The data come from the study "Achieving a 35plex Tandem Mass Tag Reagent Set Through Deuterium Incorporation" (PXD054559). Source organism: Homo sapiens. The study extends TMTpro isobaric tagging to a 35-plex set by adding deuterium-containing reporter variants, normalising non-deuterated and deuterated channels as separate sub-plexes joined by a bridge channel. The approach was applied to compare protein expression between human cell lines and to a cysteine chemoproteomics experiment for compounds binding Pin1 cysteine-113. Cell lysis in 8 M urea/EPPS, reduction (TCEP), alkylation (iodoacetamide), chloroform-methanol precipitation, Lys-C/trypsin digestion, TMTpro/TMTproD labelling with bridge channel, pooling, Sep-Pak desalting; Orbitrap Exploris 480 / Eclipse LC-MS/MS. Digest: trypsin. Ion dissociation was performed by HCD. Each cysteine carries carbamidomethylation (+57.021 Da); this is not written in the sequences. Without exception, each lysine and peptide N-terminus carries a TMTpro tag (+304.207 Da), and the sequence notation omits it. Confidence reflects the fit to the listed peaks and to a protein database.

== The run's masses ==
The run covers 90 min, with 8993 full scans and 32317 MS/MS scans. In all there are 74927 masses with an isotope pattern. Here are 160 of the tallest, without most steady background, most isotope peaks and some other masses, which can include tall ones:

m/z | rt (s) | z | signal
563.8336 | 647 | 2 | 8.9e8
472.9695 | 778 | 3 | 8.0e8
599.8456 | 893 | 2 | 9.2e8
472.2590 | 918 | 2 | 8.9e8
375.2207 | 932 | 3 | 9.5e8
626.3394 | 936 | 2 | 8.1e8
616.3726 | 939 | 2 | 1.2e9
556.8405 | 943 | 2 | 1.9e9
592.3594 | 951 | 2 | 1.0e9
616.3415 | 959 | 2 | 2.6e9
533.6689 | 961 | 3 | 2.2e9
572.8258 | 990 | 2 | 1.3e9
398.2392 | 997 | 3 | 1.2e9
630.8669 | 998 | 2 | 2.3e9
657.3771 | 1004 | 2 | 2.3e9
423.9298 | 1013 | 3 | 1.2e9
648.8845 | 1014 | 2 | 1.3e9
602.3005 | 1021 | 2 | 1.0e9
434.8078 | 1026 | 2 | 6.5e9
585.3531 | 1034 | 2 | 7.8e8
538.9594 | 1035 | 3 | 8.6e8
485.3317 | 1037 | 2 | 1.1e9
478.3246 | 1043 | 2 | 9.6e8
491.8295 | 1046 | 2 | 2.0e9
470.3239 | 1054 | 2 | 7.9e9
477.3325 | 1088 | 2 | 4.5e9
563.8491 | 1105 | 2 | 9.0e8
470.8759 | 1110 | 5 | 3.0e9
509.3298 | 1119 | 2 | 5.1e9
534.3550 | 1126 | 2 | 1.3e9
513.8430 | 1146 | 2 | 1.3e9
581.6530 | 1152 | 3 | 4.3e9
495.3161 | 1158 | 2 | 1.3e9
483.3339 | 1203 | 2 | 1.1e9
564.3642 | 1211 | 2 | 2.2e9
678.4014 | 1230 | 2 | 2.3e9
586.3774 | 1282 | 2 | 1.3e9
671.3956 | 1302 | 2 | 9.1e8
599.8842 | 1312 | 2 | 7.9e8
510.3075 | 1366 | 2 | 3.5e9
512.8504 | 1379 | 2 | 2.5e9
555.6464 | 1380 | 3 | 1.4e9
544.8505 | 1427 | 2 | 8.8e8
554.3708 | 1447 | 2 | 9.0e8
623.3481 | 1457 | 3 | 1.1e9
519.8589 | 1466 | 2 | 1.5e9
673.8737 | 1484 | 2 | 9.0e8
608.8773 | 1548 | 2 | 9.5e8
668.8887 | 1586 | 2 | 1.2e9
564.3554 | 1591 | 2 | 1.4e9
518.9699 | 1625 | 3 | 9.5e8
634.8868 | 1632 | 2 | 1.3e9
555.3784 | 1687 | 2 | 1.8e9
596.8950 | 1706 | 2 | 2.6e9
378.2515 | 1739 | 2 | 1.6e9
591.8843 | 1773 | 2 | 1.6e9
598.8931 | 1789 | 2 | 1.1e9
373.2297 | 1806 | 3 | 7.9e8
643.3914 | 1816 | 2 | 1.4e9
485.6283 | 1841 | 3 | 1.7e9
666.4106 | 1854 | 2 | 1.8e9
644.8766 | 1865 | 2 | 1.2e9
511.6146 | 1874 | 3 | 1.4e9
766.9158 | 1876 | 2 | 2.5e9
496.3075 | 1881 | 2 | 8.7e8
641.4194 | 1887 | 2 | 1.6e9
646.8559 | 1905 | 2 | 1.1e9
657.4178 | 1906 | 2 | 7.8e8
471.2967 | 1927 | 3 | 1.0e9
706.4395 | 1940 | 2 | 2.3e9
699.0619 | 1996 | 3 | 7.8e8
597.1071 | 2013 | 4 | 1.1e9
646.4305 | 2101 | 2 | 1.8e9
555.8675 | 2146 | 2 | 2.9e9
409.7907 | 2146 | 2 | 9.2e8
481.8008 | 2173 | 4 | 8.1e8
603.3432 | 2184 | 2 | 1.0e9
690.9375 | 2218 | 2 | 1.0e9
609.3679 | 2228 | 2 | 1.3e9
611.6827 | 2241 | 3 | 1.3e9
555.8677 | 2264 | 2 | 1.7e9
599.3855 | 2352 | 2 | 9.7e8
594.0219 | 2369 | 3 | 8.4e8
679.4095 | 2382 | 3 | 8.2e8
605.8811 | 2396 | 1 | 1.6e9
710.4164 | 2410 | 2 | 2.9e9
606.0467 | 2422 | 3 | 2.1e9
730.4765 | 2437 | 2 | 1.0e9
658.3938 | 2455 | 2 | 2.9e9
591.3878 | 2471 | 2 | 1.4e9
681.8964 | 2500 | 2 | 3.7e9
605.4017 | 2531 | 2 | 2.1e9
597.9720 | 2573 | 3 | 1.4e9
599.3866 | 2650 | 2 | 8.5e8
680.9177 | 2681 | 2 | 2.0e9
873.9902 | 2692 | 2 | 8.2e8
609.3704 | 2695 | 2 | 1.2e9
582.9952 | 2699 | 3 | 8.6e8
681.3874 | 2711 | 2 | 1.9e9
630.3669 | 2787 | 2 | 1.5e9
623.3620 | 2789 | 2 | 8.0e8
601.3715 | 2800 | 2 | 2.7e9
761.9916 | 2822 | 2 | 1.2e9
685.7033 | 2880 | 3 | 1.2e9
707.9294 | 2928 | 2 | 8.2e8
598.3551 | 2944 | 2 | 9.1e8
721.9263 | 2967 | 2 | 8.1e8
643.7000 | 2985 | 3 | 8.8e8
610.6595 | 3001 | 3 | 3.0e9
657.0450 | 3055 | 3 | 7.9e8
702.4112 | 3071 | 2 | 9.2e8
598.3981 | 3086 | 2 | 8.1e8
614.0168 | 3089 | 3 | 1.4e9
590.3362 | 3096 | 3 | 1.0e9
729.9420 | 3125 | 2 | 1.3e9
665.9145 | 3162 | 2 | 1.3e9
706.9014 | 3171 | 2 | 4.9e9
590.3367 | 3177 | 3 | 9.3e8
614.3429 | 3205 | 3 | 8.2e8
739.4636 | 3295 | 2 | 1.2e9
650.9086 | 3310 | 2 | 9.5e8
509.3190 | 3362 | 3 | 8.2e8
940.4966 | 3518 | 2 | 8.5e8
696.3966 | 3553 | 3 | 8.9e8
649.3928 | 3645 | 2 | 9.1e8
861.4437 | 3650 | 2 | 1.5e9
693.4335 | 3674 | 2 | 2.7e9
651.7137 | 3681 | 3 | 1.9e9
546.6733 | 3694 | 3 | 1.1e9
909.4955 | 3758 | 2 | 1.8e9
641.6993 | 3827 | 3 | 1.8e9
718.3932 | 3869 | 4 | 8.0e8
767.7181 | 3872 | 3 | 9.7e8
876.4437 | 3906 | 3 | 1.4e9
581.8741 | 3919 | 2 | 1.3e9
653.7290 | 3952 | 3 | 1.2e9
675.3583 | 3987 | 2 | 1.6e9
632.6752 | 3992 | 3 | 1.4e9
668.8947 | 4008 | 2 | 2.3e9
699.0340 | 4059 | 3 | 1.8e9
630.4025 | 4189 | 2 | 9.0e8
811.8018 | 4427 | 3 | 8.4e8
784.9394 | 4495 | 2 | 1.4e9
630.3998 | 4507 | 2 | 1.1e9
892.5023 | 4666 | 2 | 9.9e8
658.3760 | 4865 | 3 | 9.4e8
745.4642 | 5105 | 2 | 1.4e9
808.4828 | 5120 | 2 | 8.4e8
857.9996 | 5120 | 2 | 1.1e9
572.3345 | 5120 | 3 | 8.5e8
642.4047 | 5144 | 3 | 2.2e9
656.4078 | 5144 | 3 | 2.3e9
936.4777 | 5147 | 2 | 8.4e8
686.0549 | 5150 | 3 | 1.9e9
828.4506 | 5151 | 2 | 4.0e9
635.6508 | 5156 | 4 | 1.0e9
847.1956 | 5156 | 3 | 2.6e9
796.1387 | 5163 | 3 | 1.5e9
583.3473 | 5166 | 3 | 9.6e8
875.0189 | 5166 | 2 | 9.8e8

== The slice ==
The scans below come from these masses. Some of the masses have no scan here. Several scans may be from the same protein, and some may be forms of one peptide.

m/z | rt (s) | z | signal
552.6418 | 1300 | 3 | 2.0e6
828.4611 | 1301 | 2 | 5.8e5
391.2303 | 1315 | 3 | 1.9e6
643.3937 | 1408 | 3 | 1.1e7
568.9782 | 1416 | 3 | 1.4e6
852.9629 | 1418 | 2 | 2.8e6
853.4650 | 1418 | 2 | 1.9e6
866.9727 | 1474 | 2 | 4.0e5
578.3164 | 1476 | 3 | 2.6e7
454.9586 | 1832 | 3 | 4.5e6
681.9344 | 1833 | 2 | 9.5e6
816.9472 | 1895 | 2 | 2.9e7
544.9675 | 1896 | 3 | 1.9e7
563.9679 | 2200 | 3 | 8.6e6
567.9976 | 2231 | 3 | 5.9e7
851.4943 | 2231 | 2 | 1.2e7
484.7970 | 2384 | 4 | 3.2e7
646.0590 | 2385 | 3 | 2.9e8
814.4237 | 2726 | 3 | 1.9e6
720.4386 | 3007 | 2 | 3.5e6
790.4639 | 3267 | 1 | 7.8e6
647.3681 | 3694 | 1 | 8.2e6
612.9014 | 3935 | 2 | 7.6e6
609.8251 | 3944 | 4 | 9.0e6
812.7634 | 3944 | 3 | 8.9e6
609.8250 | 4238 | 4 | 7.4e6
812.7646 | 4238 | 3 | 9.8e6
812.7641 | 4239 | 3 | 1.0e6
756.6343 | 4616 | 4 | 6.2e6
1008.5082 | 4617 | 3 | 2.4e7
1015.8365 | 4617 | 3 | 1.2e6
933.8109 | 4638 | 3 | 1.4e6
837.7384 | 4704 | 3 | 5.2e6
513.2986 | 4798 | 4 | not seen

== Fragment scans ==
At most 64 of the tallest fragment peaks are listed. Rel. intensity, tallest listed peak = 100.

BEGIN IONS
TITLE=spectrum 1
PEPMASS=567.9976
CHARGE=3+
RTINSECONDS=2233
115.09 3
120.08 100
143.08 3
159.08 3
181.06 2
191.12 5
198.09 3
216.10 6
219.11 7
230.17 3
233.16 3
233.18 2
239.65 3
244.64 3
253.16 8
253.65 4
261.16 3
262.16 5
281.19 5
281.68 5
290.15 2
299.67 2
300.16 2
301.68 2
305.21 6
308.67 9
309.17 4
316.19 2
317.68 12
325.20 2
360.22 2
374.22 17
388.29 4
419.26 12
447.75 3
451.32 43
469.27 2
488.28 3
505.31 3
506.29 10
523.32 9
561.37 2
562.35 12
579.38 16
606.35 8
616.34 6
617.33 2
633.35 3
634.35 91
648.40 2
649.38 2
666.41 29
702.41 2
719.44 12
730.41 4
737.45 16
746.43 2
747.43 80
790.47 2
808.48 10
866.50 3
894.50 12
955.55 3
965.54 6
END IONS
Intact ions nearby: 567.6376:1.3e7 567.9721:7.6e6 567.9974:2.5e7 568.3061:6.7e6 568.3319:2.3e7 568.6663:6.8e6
Ions assigned: 451.32 (y1 +K) | 579.38 (y2 +Q) | 666.41 (y3 +S) | 737.45 (y4 +A) | 808.48 (y5 +A) | 955.55 (y6 +F) | 419.26 (b1 +N) | 506.29 (b2 +S) | 634.35 (b3 +Q) | 747.43 (b4 +L) | 894.50 (b5 +F) | 965.54 (b6 +A) | 561.37 (y2-H2O) | 562.35 (y2-NH3) | 281.68 (y2-NH3^2) | 648.40 (y3-H2O) | 649.38 (y3-NH3) | 325.20 (y3-NH3^2) | 719.44 (y4-H2O) | 360.22 (y4-H2O^2) | 790.47 (y5-H2O) | 469.27 (y6-H2O^2) | 488.28 (b2-H2O) | 616.34 (b3-H2O) | 617.33 (b3-NH3) | 730.41 (b4-NH3) | 606.35 (a3) | 866.50 (a5) | 115.09 (int(AA-CO)) | 143.08 (int(AA)) | 159.08 (int(AS)) | 191.12 (int(FA-CO)) | 198.09 (int(SQ-H2O)) | 216.10 (int(SQ)) | 219.11 (int(FA)) | 233.16 (int(LF-CO)) | 261.16 (int(LF)) | 290.15 (int(FAA)) | 120.08 (F immonium) | 305.21 (whole tag)
First choice: NSQLFAASQK 0.99

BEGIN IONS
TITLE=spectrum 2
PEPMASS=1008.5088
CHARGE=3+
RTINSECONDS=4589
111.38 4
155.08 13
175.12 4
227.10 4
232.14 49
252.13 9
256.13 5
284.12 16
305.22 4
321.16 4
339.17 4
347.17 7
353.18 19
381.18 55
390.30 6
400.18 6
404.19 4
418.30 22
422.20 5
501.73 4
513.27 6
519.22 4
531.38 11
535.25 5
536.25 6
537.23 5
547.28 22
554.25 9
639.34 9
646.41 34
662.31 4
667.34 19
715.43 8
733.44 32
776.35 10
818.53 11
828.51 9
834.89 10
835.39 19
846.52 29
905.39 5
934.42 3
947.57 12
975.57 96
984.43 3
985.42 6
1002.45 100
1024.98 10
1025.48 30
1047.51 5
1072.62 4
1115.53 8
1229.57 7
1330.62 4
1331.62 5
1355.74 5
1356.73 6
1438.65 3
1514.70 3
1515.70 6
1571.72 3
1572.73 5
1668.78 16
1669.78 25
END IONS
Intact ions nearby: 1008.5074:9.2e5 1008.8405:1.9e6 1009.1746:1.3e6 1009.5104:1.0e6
Ions assigned: 175.12 (y1 +R) | 232.14 (y2 +G) | 347.17 (y3 +D) | 547.28 (y5 +TV) | 662.31 (y6 +D) | 776.35 (y7 +N) | 905.39 (y8 +E) | 1002.45 (y9 +P) | 501.73 (y9^2) | 1115.53 (y10 +I) | 1229.57 (y11 +N) | 1330.62 (y12 +T) | 1514.70 (y14 +PS) | 1571.72 (y15 +G) | 1668.78 (y16 +P) | 834.89 (y16^2) | 1024.98 (y20^2) | 418.30 (b1 +L) | 531.38 (b2 +L) | 646.41 (b3 +D) | 733.44 (b4 +S) | 846.52 (b5 +L) | 975.57 (b6 +E) | 1072.62 (b7 +P) | 1355.74 (b10 +PGE) | 984.43 (y9-H2O) | 985.42 (y9-NH3) | 715.43 (b4-H2O) | 828.51 (b5-H2O) | 390.30 (a1) | 818.53 (a5) | 947.57 (a6) | 155.08 (int(PG)) | 227.10 (int(EP)) | 252.13 (int(PPG)) | 284.12 (int(PGE)) | 339.17 (int(PGPS)) | 381.18 (int(EPPG)) | 400.18 (int(PSTN)) | 513.27 (int(PSTNI)) | 535.25 (int(PPGEPG)) | 554.25 (int(PGPSTN)) | 305.22 (whole tag) | 835.39 (y16^2 isotope) | 1331.62 (y12 isotope) | 1515.70 (y14 isotope) | 1572.73 (y15 isotope) | 1669.78 (y16 isotope)
First choice: LLDSLEPPGEPGPSTNIPENDTVDGR 0.99

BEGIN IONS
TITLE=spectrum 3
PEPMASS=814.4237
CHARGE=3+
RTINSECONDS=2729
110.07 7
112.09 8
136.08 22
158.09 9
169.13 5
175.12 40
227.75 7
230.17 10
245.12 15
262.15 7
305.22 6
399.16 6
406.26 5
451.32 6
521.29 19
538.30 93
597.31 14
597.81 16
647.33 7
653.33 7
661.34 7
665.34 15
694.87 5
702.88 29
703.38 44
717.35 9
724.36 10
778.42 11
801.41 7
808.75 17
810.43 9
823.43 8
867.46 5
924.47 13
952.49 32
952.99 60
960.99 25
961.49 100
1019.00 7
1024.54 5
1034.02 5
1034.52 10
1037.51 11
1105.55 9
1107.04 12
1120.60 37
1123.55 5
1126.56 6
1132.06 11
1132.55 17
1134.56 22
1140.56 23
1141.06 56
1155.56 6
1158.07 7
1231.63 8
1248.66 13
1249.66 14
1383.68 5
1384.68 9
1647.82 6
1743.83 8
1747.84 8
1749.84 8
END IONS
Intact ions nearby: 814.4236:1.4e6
Ions assigned: 175.12 (y1 +R) | 262.15 (y2 +S) | 538.30 (y4 +YI) | 653.33 (y5 +D) | 724.36 (y6 +A) | 823.43 (y7 +V) | 924.47 (y8 +T) | 1120.60 (y10 +PV) | 1248.66 (y11 +Q) | 702.88 (y12^2 +R) | 960.99 (y18^2) | 406.26 (b1 +T) | 521.29 (b2 +D) | 665.34 (b4 +GS) | 778.42 (b5 +I) | 1037.51 (b8 +SGD) | 597.31 (b9^2 +R) | 661.34 (b10^2 +Q) | 952.49 (b16^2) | 1034.02 (b17^2 +Y) | 158.09 (y1-NH3) | 245.12 (y2-NH3) | 1231.63 (y11-NH3) | 647.33 (b4-H2O) | 801.41 (b13-NH3^2) | 808.75 (precursor-NH3^3) | 112.09 (R-NH3 immonium) | 136.08 (Y immonium) | 305.22 (whole tag) | 597.81 (b9^2 isotope) | 703.38 (y12^2 isotope) | 952.99 (b16^2 isotope) | 1034.52 (b17^2 isotope) | 1249.66 (y11 isotope)
First choice: TDGSISGDRQPVTVADYISR 0.99

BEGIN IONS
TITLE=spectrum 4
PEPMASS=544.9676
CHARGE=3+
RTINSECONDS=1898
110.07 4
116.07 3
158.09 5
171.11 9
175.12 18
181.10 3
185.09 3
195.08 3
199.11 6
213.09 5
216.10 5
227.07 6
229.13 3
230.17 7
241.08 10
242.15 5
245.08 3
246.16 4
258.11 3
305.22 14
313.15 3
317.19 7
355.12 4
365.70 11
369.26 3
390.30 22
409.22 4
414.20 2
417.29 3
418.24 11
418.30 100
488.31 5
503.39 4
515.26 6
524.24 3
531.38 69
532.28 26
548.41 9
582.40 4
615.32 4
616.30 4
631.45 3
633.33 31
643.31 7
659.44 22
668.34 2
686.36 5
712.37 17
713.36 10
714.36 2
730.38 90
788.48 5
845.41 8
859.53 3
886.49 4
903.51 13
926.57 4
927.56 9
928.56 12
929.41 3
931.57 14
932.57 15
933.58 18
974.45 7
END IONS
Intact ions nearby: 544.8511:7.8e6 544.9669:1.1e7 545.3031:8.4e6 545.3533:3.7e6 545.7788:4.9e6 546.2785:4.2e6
Ions assigned: 175.12 (y1 +R) | 246.16 (y2 +A) | 317.19 (y3 +A) | 418.24 (y4 +T) | 532.28 (y5 +N) | 633.33 (y6 +T) | 730.38 (y7 +P) | 365.70 (y7^2) | 845.41 (y8 +D) | 974.45 (y9 +E) | 418.30 (b1 +I) | 531.38 (b2 +L) | 659.44 (b3 +Q) | 788.48 (b4 +E) | 903.51 (b5 +D) | 158.09 (y1-NH3) | 229.13 (y2-NH3) | 515.26 (y5-NH3) | 615.32 (y6-H2O) | 616.30 (y6-NH3) | 712.37 (y7-H2O) | 713.36 (y7-NH3) | 886.49 (b5-NH3) | 390.30 (a1) | 503.39 (a2) | 631.45 (a3) | 171.11 (int(PT-CO)) | 181.10 (int(PT-H2O)) | 185.09 (int(DP-CO)) | 199.11 (int(PT)) | 213.09 (int(DP)) | 216.10 (int(TN)) | 227.07 (int(ED-H2O)) | 242.15 (int(LQ)) | 245.08 (int(ED)) | 258.11 (int(QE)) | 313.15 (int(PTN)) | 414.20 (int(PTNT)) | 305.22 (whole tag)
First choice: ILQEDPTNTAAR 0.99

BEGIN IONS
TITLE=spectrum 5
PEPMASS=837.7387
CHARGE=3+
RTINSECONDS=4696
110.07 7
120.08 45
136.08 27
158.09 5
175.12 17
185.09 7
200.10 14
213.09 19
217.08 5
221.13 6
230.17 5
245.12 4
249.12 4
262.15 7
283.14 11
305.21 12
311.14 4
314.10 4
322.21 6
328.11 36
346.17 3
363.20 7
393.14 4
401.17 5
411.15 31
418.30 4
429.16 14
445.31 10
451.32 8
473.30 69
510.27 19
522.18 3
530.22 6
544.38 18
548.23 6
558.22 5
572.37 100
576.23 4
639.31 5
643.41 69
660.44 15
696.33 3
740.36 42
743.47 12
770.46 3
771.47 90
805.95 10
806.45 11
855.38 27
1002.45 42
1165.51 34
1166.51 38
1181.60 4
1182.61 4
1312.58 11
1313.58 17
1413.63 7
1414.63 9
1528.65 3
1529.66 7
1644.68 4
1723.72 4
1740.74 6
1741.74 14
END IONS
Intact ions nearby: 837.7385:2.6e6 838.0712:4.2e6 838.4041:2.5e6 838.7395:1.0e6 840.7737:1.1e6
Ions assigned: 175.12 (y1 +R) | 262.15 (y2 +S) | 363.20 (y3 +T) | 510.27 (y4 +F) | 639.31 (y5 +E) | 740.36 (y6 +T) | 855.38 (y7 +D) | 1002.45 (y8 +F) | 1165.51 (y9 +Y) | 1312.58 (y10 +F) | 1413.63 (y11 +T) | 1528.65 (y12 +D) | 1740.74 (y14 +PD) | 473.30 (b2 +PA) | 572.37 (b3 +V) | 643.41 (b4 +A) | 771.47 (b5 +Q) | 158.09 (y1-NH3) | 245.12 (y2-NH3) | 346.17 (y3-NH3) | 1723.72 (y14-NH3) | 1181.60 (b9-H2O) | 445.31 (a2) | 544.38 (a3) | 743.47 (a5) | 185.09 (int(PD-CO)) | 200.10 (int(AQ)) | 213.09 (int(PD)) | 217.08 (int(DT)) | 221.13 (int(TF-CO)) | 249.12 (int(TF)) | 283.14 (int(FY-CO)) | 311.14 (int(FY)) | 328.11 (int(PDD)) | 429.16 (int(PDDT)) | 576.23 (int(PDDTF)) | 120.08 (F immonium) | 136.08 (Y immonium) | 305.21 (whole tag) | 1166.51 (y9 isotope) | 1182.61 (b9-H2O isotope) | 1313.58 (y10 isotope) | 1414.63 (y11 isotope)
First choice: PAVAQPDDTFYFDTEFTSR 0.99

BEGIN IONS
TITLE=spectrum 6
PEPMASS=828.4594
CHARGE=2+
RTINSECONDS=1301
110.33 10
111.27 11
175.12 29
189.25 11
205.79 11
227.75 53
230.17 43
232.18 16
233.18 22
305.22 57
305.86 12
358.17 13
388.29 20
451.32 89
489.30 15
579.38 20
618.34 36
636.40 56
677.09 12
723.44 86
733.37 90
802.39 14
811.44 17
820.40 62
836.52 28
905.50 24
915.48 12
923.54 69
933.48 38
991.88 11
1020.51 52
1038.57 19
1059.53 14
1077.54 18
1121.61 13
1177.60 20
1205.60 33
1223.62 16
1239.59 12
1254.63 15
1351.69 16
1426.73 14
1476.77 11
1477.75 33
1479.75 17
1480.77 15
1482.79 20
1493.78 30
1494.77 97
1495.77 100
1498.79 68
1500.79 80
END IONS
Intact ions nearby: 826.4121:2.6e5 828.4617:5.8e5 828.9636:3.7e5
Ions assigned: 451.32 (y1 +K) | 579.38 (y2 +Q) | 636.40 (y3 +G) | 723.44 (y4 +S) | 836.52 (y5 +L) | 923.54 (y6 +S) | 1038.57 (y7 +D) | 1254.63 (y9 +SE) | 489.30 (b2 +PS) | 618.34 (b3 +E) | 733.37 (b4 +D) | 820.40 (b5 +S) | 933.48 (b6 +L) | 1020.51 (b7 +S) | 1077.54 (b8 +G) | 1205.60 (b9 +Q) | 802.39 (b5-H2O) | 915.48 (b6-H2O) | 1059.53 (b8-H2O) | 1177.60 (a9) | 305.22 (whole tag)
First choice: PSEDSLSGQK 0.99

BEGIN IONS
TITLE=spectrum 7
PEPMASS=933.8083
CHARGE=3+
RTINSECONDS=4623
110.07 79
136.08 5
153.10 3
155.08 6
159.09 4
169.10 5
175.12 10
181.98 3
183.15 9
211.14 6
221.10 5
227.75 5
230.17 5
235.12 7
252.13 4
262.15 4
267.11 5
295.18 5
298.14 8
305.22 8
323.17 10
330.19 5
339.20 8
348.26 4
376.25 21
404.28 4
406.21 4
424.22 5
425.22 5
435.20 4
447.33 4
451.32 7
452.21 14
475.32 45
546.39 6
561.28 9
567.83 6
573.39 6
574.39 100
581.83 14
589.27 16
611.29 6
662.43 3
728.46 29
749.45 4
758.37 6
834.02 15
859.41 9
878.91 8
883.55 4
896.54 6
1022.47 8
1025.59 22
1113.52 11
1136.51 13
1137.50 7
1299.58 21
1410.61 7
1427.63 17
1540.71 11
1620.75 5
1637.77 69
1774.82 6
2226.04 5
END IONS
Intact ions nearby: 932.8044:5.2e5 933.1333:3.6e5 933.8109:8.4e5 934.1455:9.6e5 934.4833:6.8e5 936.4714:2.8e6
Ions assigned: 175.12 (y1 +R) | 262.15 (y2 +S) | 425.22 (y3 +Y) | 611.29 (y4 +W) | 758.37 (y5 +F) | 859.41 (y6 +T) | 1022.47 (y7 +Y) | 1136.51 (y8 +N) | 1299.58 (y9 +Y) | 1427.63 (y10 +Q) | 1540.71 (y11 +L) | 1637.77 (y12 +P) | 1774.82 (y13 +H) | 2226.04 (y18) | 1113.52 (y18^2) | 376.25 (b1 +A) | 475.32 (b2 +V) | 574.39 (b3 +V) | 728.46 (b5 +PG) | 896.54 (b7 +PA) | 1025.59 (b8 +E) | 581.83 (b9^2 +H) | 1410.61 (y10-NH3) | 1620.75 (y12-NH3) | 878.91 (y13-H2O^2) | 348.26 (a1) | 447.33 (a2) | 546.39 (a3) | 155.08 (int(PG)) | 169.10 (int(PA)) | 183.15 (int(PL-CO)) | 211.14 (int(PL)) | 235.12 (int(HP)) | 252.13 (int(PGP)) | 267.11 (int(EH)) | 298.14 (int(PAE)) | 323.17 (int(PGPA)) | 339.20 (int(PLQ)) | 435.20 (int(TFW)) | 452.21 (int(PGPAE)) | 589.27 (int(PGPAEH)) | 110.07 (H immonium) | 136.08 (Y immonium) | 159.09 (W immonium) | 305.22 (whole tag)
First choice: AVVPGPAEHPLQYNYTFWYSR 0.99

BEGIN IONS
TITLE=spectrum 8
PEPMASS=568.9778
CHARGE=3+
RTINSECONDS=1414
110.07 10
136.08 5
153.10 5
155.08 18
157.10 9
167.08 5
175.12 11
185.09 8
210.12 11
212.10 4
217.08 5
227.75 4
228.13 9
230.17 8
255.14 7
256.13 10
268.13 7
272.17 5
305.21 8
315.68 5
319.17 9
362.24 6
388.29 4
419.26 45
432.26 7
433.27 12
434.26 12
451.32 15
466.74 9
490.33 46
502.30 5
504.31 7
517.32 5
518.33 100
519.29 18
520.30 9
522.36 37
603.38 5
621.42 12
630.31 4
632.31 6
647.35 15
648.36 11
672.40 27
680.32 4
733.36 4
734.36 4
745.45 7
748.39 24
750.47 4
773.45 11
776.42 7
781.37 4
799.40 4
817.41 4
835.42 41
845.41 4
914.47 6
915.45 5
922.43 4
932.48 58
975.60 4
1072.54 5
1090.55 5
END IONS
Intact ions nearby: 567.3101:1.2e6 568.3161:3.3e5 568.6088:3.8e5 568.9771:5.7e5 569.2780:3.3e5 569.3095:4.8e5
Ions assigned: 175.12 (y1 +R) | 319.17 (y3 +GS) | 432.26 (y4 +L) | 519.29 (y5 +S) | 647.35 (y6 +Q) | 748.39 (y7 +T) | 835.42 (y8 +S) | 932.48 (y9 +P) | 466.74 (y9^2) | 1090.55 (y11 +GT) | 362.24 (b1 +G) | 419.26 (b2 +G) | 518.33 (b3 +V) | 672.40 (b5 +PG) | 773.45 (b6 +T) | 630.31 (y6-NH3) | 817.41 (y8-H2O) | 914.47 (y9-H2O) | 915.45 (y9-NH3) | 1072.54 (y11-H2O) | 490.33 (a3) | 745.45 (a6) | 155.08 (int(PG)) | 157.10 (int(GV)) | 167.08 (int(PS-H2O)) | 185.09 (int(PS)) | 256.13 (int(PGT)) | 305.21 (whole tag)
First choice: GGVPGTPSTQSLGSR 0.99

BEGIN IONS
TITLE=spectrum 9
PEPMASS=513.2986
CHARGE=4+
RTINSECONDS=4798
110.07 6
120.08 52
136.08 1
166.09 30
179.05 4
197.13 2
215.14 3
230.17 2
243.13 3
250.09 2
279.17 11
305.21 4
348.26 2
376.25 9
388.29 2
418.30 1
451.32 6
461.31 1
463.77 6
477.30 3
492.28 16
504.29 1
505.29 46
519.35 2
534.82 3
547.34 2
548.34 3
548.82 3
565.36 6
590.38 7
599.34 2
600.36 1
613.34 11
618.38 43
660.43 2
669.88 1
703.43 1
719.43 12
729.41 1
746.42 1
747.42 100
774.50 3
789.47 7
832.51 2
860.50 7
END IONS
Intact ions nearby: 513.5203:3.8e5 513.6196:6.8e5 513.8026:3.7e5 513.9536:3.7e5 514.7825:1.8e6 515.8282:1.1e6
Ions assigned: 451.32 (y1 +K) | 565.36 (y2 +N) | 547.34 (b2 +EI) | 660.43 (b3 +I) | 789.47 (b4 +E) | 463.77 (b5^2 +H) | 492.28 (b6^2 +G) | 548.82 (b7^2 +I) | 613.34 (b8^2 +E) | 669.88 (b9^2 +L) | 548.34 (y2-NH3) | 519.35 (a2) | 110.07 (H immonium) | 120.08 (F immonium) | 305.21 (whole tag)
First choice: EIIEHGIELFNK 0.90

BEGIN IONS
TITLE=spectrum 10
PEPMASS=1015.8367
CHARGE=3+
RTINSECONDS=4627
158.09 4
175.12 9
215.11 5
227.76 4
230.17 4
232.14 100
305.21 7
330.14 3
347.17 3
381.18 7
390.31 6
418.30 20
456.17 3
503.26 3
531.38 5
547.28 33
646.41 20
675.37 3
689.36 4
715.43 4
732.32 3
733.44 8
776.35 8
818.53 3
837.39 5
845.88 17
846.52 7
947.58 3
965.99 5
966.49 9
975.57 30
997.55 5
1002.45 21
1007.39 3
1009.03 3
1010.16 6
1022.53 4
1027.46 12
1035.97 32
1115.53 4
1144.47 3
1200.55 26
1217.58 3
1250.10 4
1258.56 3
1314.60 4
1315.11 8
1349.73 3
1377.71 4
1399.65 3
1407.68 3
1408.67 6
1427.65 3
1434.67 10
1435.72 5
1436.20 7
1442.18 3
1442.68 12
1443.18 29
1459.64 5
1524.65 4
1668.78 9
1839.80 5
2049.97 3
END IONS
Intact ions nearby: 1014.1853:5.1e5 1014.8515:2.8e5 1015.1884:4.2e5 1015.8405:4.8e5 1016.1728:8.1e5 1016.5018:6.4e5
Against scan 2, the neutral mass is about 21.98 Da heavier. Shared peaks include scan 2's y1, y2, y3, y5, y7, y9, y10 and y16. Shifted by that mass, divided by the ion's charge: scan 2's b10 to 1377.71, y20^2 to 1035.97.
Ions assigned: 175.12 (y1 +R) | 232.14 (y2 +G) | 347.17 (y3 +D) | 547.28 (y5 +TV) | 776.35 (y7 +ND) | 1002.45 (y9 +PE) | 1115.53 (y10 +I) | 1668.78 (y16) | 1035.97 (y20^2) | 1200.55 (y23^2 +SLE) | 1314.60 (y25^2 +LD) | 418.30 (b1 +L) | 531.38 (b2 +L) | 646.41 (b3 +D) | 733.44 (b4 +S) | 846.52 (b5 +L) | 975.57 (b6 +E) | 1377.71 (b10) | 158.09 (y1-NH3) | 215.11 (y2-NH3) | 330.14 (y3-NH3) | 1399.65 (y13-H2O) | 1027.46 (y20-NH3^2) | 715.43 (b4-H2O) | 390.31 (a1) | 818.53 (a5) | 1349.73 (a10) | 1010.16 (precursor-NH3^3) | 381.18 (int(EPPG)) | 456.17 (int(PEND)) | 305.21 (whole tag) | 1315.11 (y25^2 isotope)
First choice: LLDSLEPPGEPGPSTNIPENDTVDGR with a sodium ion in place of a proton (+21.982 Da) (unlocalised) 0.90

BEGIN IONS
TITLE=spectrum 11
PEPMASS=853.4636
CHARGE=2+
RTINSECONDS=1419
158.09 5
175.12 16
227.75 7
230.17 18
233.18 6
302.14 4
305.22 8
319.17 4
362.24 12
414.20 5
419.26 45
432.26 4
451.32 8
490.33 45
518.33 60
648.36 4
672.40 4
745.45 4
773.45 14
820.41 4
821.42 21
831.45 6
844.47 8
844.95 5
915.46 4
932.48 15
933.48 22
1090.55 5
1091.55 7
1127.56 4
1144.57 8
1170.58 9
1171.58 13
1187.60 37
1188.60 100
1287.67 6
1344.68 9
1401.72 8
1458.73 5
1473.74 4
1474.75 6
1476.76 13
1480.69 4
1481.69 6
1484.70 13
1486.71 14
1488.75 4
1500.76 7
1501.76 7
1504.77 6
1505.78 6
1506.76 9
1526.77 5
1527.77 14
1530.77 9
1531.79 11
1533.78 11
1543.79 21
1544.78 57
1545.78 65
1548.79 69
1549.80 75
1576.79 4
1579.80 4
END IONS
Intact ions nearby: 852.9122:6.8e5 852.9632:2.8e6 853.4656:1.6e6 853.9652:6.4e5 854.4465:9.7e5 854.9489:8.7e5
Ions assigned: 175.12 (y1 +R) | 319.17 (y3 +GS) | 432.26 (y4 +L) | 932.48 (y9) | 1090.55 (y11 +GT) | 1187.60 (y12 +P) | 362.24 (b1 +G) | 419.26 (b2 +G) | 518.33 (b3 +V) | 672.40 (b5 +PG) | 773.45 (b6 +T) | 158.09 (y1-NH3) | 302.14 (y3-NH3) | 915.46 (y9-NH3) | 1170.58 (y12-NH3) | 490.33 (a3) | 745.45 (a6) | 414.20 (int(PSTQ)) | 305.22 (whole tag) | 933.48 (y9 isotope) | 1091.55 (y11 isotope) | 1171.58 (y12-NH3 isotope) | 1188.60 (y12 isotope)
First choice: GGVPGTPSTQSLGSR at M+1 0.99

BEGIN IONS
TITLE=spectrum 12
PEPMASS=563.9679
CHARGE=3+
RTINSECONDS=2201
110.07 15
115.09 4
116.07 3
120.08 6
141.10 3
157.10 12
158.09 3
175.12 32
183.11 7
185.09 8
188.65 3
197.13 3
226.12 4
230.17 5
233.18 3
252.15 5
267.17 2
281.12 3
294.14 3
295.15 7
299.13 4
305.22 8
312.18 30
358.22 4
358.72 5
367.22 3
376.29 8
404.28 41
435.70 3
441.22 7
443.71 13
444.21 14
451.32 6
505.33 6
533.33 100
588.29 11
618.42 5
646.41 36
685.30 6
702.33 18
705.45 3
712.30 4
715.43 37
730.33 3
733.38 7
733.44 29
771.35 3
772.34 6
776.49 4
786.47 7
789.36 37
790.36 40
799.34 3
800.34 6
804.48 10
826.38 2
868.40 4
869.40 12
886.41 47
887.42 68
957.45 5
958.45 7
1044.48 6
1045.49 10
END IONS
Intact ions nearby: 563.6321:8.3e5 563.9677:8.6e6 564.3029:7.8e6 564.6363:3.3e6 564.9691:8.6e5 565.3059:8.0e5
Ions assigned: 175.12 (y1 +R) | 312.18 (y2 +H) | 441.22 (y3 +E) | 588.29 (y4 +F) | 702.33 (y5 +N) | 789.36 (y6 +S) | 886.41 (y7 +P) | 443.71 (y7^2) | 957.45 (y8 +A) | 1044.48 (y9 +S) | 404.28 (b1 +V) | 533.33 (b2 +E) | 646.41 (b3 +I) | 733.44 (b4 +S) | 804.48 (b5 +A) | 158.09 (y1-NH3) | 295.15 (y2-NH3) | 685.30 (y5-NH3) | 771.35 (y6-H2O) | 772.34 (y6-NH3) | 868.40 (y7-H2O) | 869.40 (y7-NH3) | 715.43 (b4-H2O) | 786.47 (b5-H2O) | 376.29 (a1) | 505.33 (a2) | 618.42 (a3) | 776.49 (a5) | 157.10 (int(PS-CO)) | 185.09 (int(PS)) | 281.12 (int(PSN-H2O)) | 299.13 (int(PSN)) | 712.30 (int(PSNFEH)) | 110.07 (H immonium) | 120.08 (F immonium) | 305.22 (whole tag)
First choice: VEISAPSNFEHR 0.99

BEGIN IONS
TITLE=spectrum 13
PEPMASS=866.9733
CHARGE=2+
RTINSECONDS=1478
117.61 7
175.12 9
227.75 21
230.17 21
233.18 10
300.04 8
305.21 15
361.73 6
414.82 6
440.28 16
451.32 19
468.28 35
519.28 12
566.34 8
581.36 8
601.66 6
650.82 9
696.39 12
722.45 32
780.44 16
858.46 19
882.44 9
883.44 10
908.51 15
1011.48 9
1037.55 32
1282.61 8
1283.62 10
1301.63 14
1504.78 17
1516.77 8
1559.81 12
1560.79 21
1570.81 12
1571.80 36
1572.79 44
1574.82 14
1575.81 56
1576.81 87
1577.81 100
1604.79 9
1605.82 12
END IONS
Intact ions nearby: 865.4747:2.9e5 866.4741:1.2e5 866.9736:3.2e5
Ions assigned: 451.32 (y1 +K) | 566.34 (y2 +D) | 722.45 (y3 +R) | 908.51 (y5 +AD) | 1037.55 (y6 +E) | 519.28 (y6^2) | 468.28 (b1 +Y) | 581.36 (b2 +L) | 696.39 (b3 +D) | 1282.61 (b8) | 440.28 (a1) | 858.46 (precursor-NH3^2) | 305.21 (whole tag) | 1283.62 (b8 isotope)
First choice: YLDEADRDK 0.99

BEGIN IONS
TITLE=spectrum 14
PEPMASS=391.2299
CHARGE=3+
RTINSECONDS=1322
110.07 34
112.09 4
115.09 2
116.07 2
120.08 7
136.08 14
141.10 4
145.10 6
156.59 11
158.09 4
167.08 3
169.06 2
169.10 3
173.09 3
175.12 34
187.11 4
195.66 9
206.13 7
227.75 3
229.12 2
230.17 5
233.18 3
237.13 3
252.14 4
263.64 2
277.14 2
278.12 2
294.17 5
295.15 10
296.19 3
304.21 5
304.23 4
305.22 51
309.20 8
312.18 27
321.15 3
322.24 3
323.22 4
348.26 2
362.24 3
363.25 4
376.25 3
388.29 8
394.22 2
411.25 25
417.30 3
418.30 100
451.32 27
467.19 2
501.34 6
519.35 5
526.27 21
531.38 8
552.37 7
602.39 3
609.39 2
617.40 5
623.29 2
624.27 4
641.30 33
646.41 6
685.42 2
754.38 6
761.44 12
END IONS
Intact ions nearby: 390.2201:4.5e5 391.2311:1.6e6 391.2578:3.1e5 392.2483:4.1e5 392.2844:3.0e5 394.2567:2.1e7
Ions assigned: 175.12 (y1 +R) | 312.18 (y2 +H) | 156.59 (y2^2) | 411.25 (y3 +V) | 206.13 (y3^2) | 526.27 (y4 +D) | 263.64 (y4^2) | 641.30 (y5 +D) | 321.15 (y5^2) | 754.38 (y6 +I) | 418.30 (b1 +L) | 531.38 (b2 +I) | 646.41 (b3 +D) | 761.44 (b4 +D) | 158.09 (y1-NH3) | 294.17 (y2-H2O) | 295.15 (y2-NH3) | 394.22 (y3-NH3) | 623.29 (y5-H2O) | 624.27 (y5-NH3) | 229.12 (int(ID)) | 237.13 (int(VH)) | 467.19 (int(DDVH)) | 110.07 (H immonium) | 112.09 (R-NH3 immonium) | 305.22 (whole tag)
First choice: LIDDVHR 0.99

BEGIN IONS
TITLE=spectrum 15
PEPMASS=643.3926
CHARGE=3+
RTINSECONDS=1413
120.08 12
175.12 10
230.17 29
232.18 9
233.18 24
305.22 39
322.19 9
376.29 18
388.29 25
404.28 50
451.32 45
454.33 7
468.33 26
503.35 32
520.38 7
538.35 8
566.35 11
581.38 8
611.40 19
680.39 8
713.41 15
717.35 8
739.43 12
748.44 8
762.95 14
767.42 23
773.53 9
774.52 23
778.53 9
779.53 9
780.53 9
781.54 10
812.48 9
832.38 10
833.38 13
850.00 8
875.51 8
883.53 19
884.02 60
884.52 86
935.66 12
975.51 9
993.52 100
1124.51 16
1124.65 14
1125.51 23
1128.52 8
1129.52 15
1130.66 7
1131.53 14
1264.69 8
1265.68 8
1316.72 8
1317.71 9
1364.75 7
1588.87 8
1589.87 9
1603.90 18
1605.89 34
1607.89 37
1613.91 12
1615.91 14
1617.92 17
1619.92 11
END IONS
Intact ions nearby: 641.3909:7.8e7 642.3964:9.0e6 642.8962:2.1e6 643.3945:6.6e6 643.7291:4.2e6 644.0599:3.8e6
Ions assigned: 451.32 (y1 +K) | 566.35 (y2 +D) | 680.39 (y3 +N) | 767.42 (y4 +S) | 993.52 (y6 +PE) | 713.41 (y7^2 +K) | 762.95 (y8^2 +V) | 404.28 (b1 +V) | 503.35 (b2 +V) | 935.66 (b3 +K) | 468.33 (b3^2) | 581.38 (b5^2 +PE) | 739.43 (b8^2 +SND) | 975.51 (y6-H2O) | 376.29 (a1) | 305.22 (whole tag)
First choice: VVKPESNDK 0.99

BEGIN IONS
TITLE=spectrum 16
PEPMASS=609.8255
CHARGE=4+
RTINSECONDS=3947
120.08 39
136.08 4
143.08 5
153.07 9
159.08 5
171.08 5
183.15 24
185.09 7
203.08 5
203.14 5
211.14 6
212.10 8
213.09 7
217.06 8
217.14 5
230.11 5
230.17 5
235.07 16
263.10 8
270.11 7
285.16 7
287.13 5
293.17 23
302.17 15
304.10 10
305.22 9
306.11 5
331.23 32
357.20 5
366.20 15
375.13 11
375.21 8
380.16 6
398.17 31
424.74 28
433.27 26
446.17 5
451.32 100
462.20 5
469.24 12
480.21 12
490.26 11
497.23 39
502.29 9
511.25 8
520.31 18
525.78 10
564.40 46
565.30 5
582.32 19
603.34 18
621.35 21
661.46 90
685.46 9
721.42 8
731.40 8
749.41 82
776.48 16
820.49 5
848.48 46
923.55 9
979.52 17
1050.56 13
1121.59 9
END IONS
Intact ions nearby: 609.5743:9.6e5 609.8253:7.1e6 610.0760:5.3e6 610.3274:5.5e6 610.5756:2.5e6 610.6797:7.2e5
Ions assigned: 451.32 (y1 +K) | 564.40 (y2 +L) | 661.46 (y3 +P) | 331.23 (y3^2) | 776.48 (y4 +D) | 923.55 (y5 +F) | 433.27 (b1 +Q) | 520.31 (b2 +S) | 621.35 (b3 +T) | 749.41 (b4 +Q) | 848.48 (b5 +V) | 979.52 (b6 +M) | 1050.56 (b7 +A) | 1121.59 (b8 +A) | 502.29 (b2-H2O) | 603.34 (b3-H2O) | 731.40 (b4-H2O) | 721.42 (a4) | 820.49 (a5) | 143.08 (int(AA)) | 159.08 (int(AS)) | 183.15 (int(PL-CO)) | 185.09 (int(DP-CO)) | 203.08 (int(MA)) | 211.14 (int(PL)) | 212.10 (int(TQ-H2O)) | 213.09 (int(DP)) | 217.06 (int(SM(ox)-H2O)) | 230.11 (int(TQ)) | 235.07 (int(SM(ox))) | 263.10 (int(FD)) | 306.11 (int(ASM(ox))) | 120.08 (F immonium) | 305.22 (whole tag)
First choice: QSTQVMAASM(ox)SAFDPLK 0.99

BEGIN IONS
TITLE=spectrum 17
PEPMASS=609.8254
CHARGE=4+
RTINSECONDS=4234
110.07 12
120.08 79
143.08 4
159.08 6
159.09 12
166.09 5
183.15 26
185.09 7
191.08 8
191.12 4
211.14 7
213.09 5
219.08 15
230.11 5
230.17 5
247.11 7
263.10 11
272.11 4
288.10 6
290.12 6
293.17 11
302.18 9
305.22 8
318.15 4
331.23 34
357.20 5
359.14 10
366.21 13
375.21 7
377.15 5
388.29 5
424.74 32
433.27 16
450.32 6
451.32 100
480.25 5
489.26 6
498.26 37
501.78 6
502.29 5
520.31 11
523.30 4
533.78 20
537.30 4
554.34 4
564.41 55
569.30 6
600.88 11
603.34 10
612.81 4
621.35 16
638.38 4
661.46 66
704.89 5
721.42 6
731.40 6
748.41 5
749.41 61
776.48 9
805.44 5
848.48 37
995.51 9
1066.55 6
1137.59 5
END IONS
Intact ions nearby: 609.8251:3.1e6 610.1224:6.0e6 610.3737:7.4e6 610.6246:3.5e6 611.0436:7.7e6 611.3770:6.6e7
The same precursor as scan 16, but 5 min later. A modification may sit on another residue here, which would move the fragments between the two sites. Shared peaks include scan 16's b3, b4, b5, y1, y2, y3, y3^2 and y4.
Ions assigned: 451.32 (y1 +K) | 564.41 (y2 +L) | 661.46 (y3 +P) | 331.23 (y3^2) | 776.48 (y4 +D) | 433.27 (b1 +Q) | 520.31 (b2 +S) | 621.35 (b3 +T) | 749.41 (b4 +Q) | 848.48 (b5 +V) | 995.51 (b6 +M(ox)) | 1066.55 (b7 +A) | 1137.59 (b8 +A) | 502.29 (b2-H2O) | 603.34 (b3-H2O) | 731.40 (b4-H2O) | 721.42 (a4) | 143.08 (int(AA)) | 159.08 (int(AS)) | 183.15 (int(PL-CO)) | 185.09 (int(DP-CO)) | 191.08 (int(M(ox)A-CO)) | 211.14 (int(PL)) | 213.09 (int(DP)) | 219.08 (int(M(ox)A)) | 230.11 (int(TQ)) | 247.11 (int(VM(ox))) | 263.10 (int(FD)) | 290.12 (int(M(ox)AA)) | 318.15 (int(VM(ox)A)) | 377.15 (int(M(ox)AAS)) | 120.08 (F immonium) | 305.22 (whole tag)
First choice: QSTQVM(ox)AASMSAFDPLK 0.99

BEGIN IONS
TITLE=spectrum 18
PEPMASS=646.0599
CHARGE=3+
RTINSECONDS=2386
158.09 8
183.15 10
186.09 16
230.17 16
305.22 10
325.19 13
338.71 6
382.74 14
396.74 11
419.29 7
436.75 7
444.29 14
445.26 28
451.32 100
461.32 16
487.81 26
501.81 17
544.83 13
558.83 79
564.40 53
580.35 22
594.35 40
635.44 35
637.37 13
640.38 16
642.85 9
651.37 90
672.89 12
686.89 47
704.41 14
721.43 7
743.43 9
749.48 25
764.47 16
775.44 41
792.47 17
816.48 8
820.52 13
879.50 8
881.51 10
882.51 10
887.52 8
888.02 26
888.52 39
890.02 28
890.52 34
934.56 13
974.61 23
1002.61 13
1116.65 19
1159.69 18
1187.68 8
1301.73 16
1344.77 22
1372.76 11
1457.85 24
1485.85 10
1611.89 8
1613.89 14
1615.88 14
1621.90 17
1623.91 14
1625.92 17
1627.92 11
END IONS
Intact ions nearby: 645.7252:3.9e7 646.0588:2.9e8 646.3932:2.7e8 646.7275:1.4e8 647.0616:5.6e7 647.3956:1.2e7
Ions assigned: 451.32 (y1 +K) | 564.40 (y2 +I) | 635.44 (y3 +A) | 749.48 (y4 +N) | 820.52 (y5 +A) | 934.56 (y6 +N) | 461.32 (b1 +R) | 721.43 (b3 +PY) | 792.47 (b4 +A) | 396.74 (b4^2) | 445.26 (b5^2 +P) | 1002.61 (b6 +I) | 501.81 (b6^2) | 1116.65 (b7 +N) | 558.83 (b7^2) | 1187.68 (b8 +A) | 594.35 (b8^2) | 1301.73 (b9 +N) | 651.37 (b9^2) | 1372.76 (b10 +A) | 686.89 (b10^2) | 1485.85 (b11 +I) | 743.43 (b11^2) | 704.41 (b3-NH3) | 775.44 (b4-NH3) | 436.75 (b5-NH3^2) | 642.85 (b9-NH3^2) | 764.47 (a4) | 974.61 (a6) | 1159.69 (a8) | 1344.77 (a10) | 1457.85 (a11) | 640.38 (precursor-NH3^3) | 158.09 (int(NA-CO)) | 186.09 (int(NA)) | 325.19 (int(PIN)) | 305.22 (whole tag)
First choice: RPYAPINANAIK 0.99

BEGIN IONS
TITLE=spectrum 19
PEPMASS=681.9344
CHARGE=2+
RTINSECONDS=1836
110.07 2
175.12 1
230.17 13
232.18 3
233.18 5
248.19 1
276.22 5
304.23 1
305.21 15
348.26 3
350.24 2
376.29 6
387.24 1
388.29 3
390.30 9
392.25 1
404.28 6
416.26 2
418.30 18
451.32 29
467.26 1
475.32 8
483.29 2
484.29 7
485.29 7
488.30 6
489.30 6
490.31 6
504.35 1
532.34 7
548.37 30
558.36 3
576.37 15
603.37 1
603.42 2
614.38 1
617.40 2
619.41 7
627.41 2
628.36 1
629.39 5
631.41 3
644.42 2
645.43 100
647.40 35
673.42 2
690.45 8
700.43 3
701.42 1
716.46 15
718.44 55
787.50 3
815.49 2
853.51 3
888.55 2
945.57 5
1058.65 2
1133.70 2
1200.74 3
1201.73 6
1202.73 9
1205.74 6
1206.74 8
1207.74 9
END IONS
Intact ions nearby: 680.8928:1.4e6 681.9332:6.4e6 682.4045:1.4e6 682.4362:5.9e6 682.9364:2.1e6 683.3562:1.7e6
Ions assigned: 451.32 (y1 +K) | 548.37 (y2 +P) | 645.43 (y3 +P) | 716.46 (y4 +A) | 787.50 (y5 +A) | 888.55 (y6 +T) | 945.57 (y7 +G) | 418.30 (b1 +L) | 475.32 (b2 +G) | 576.37 (b3 +T) | 647.40 (b4 +A) | 718.44 (b5 +A) | 815.49 (b6 +P) | 627.41 (y3-H2O) | 558.36 (b3-H2O) | 629.39 (b4-H2O) | 700.43 (b5-H2O) | 390.30 (a1) | 619.41 (a4) | 690.45 (a5) | 673.42 (precursor-NH3^2) | 305.21 (whole tag)
First choice: LGTAAPPK 0.99

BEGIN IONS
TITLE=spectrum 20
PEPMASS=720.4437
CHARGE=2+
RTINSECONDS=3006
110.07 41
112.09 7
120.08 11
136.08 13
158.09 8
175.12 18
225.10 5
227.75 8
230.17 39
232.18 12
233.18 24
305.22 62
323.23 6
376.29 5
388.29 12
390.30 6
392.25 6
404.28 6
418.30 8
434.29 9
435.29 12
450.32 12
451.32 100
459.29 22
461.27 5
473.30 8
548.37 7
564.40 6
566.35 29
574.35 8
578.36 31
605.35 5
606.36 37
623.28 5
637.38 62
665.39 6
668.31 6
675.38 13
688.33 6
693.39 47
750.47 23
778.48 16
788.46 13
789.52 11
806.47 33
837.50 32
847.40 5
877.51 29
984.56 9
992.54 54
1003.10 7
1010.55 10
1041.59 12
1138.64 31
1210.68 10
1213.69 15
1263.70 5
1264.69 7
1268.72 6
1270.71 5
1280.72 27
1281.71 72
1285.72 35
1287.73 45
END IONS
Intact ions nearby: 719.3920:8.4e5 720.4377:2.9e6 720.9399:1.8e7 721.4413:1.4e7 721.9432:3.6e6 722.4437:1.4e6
Ions assigned: -
First choice: unknown

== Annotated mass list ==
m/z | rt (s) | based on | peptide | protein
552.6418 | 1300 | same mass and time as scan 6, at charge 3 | PSEDSLSGQK | FXR2
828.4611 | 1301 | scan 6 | PSEDSLSGQK | FXR2
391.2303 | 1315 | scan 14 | LIDDVHR | SRPRA
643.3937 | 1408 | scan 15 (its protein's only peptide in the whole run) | VVKPESNDK | DIS3L2 (rests on one peptide)
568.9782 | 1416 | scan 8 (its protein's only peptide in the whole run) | GGVPGTPSTQSLGSR | GRAMD1A (rests on one peptide)
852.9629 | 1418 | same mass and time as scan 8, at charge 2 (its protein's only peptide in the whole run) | GGVPGTPSTQSLGSR | GRAMD1A (rests on one peptide)
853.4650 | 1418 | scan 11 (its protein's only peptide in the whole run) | GGVPGTPSTQSLGSR at M+1 | GRAMD1A (rests on one peptide)
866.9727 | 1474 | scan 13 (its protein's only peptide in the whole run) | YLDEADRDK | HMG20A (rests on one peptide)
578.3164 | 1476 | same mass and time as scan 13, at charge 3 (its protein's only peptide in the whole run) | YLDEADRDK | HMG20A (rests on one peptide)
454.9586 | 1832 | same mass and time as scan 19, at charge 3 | LGTAAPPK | ARFGEF2
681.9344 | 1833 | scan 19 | LGTAAPPK | ARFGEF2
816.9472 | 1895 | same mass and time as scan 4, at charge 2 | ILQEDPTNTAAR | EMC2
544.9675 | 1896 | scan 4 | ILQEDPTNTAAR | EMC2
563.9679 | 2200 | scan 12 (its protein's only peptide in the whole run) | VEISAPSNFEHR | PAK4 (rests on one peptide)
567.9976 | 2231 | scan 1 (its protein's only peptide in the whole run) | NSQLFAASQK | CDYL (rests on one peptide)
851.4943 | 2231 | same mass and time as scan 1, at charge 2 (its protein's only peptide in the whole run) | NSQLFAASQK | CDYL (rests on one peptide)
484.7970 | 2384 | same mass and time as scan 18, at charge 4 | RPYAPINANAIK | MTA2
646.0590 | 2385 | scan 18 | RPYAPINANAIK | MTA2
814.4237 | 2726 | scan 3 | TDGSISGDRQPVTVADYISR | FXR2
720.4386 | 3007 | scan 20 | no label | -
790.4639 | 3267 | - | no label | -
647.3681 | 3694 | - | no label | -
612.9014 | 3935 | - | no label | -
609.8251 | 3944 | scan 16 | QSTQVMAASM(ox)SAFDPLK | TFG
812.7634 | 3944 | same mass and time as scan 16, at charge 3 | QSTQVMAASM(ox)SAFDPLK | TFG
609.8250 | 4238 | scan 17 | QSTQVM(ox)AASMSAFDPLK | TFG
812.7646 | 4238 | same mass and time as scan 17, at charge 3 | QSTQVM(ox)AASMSAFDPLK | TFG
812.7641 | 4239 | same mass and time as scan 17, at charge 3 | QSTQVM(ox)AASMSAFDPLK | TFG
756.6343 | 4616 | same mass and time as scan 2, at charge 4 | LLDSLEPPGEPGPSTNIPENDTVDGR | TFG
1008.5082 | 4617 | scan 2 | LLDSLEPPGEPGPSTNIPENDTVDGR | TFG
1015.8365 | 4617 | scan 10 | LLDSLEPPGEPGPSTNIPENDTVDGR plus a sodium ion in place of a proton (+21.982 Da), site not determined | TFG
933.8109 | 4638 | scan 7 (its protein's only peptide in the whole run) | AVVPGPAEHPLQYNYTFWYSR | EIF4E2 (rests on one peptide)
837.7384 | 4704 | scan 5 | PAVAQPDDTFYFDTEFTSR | RPS6KA1
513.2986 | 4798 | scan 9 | EIIEHGIELFNK | ARFGEF2

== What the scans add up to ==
- Scans 2, 10, 16 and 17: 2 peptides of Protein TFG (TFG, Q92734). These scans cover residues 119-144 and 156-172 of its 400 residues.
- Scans 3 and 6: 2 peptides of RNA-binding protein FXR2 (FXR2, P51116). These scans cover residues 598-617 and 633-642 of its 673 residues.
- Scans 9 and 19: 2 peptides of Brefeldin A-inhibited guanine nucleotide-exchange protein 2 (ARFGEF2, Q9Y6D5). These scans cover residues 52-59 and 645-656 of its 1785 residues.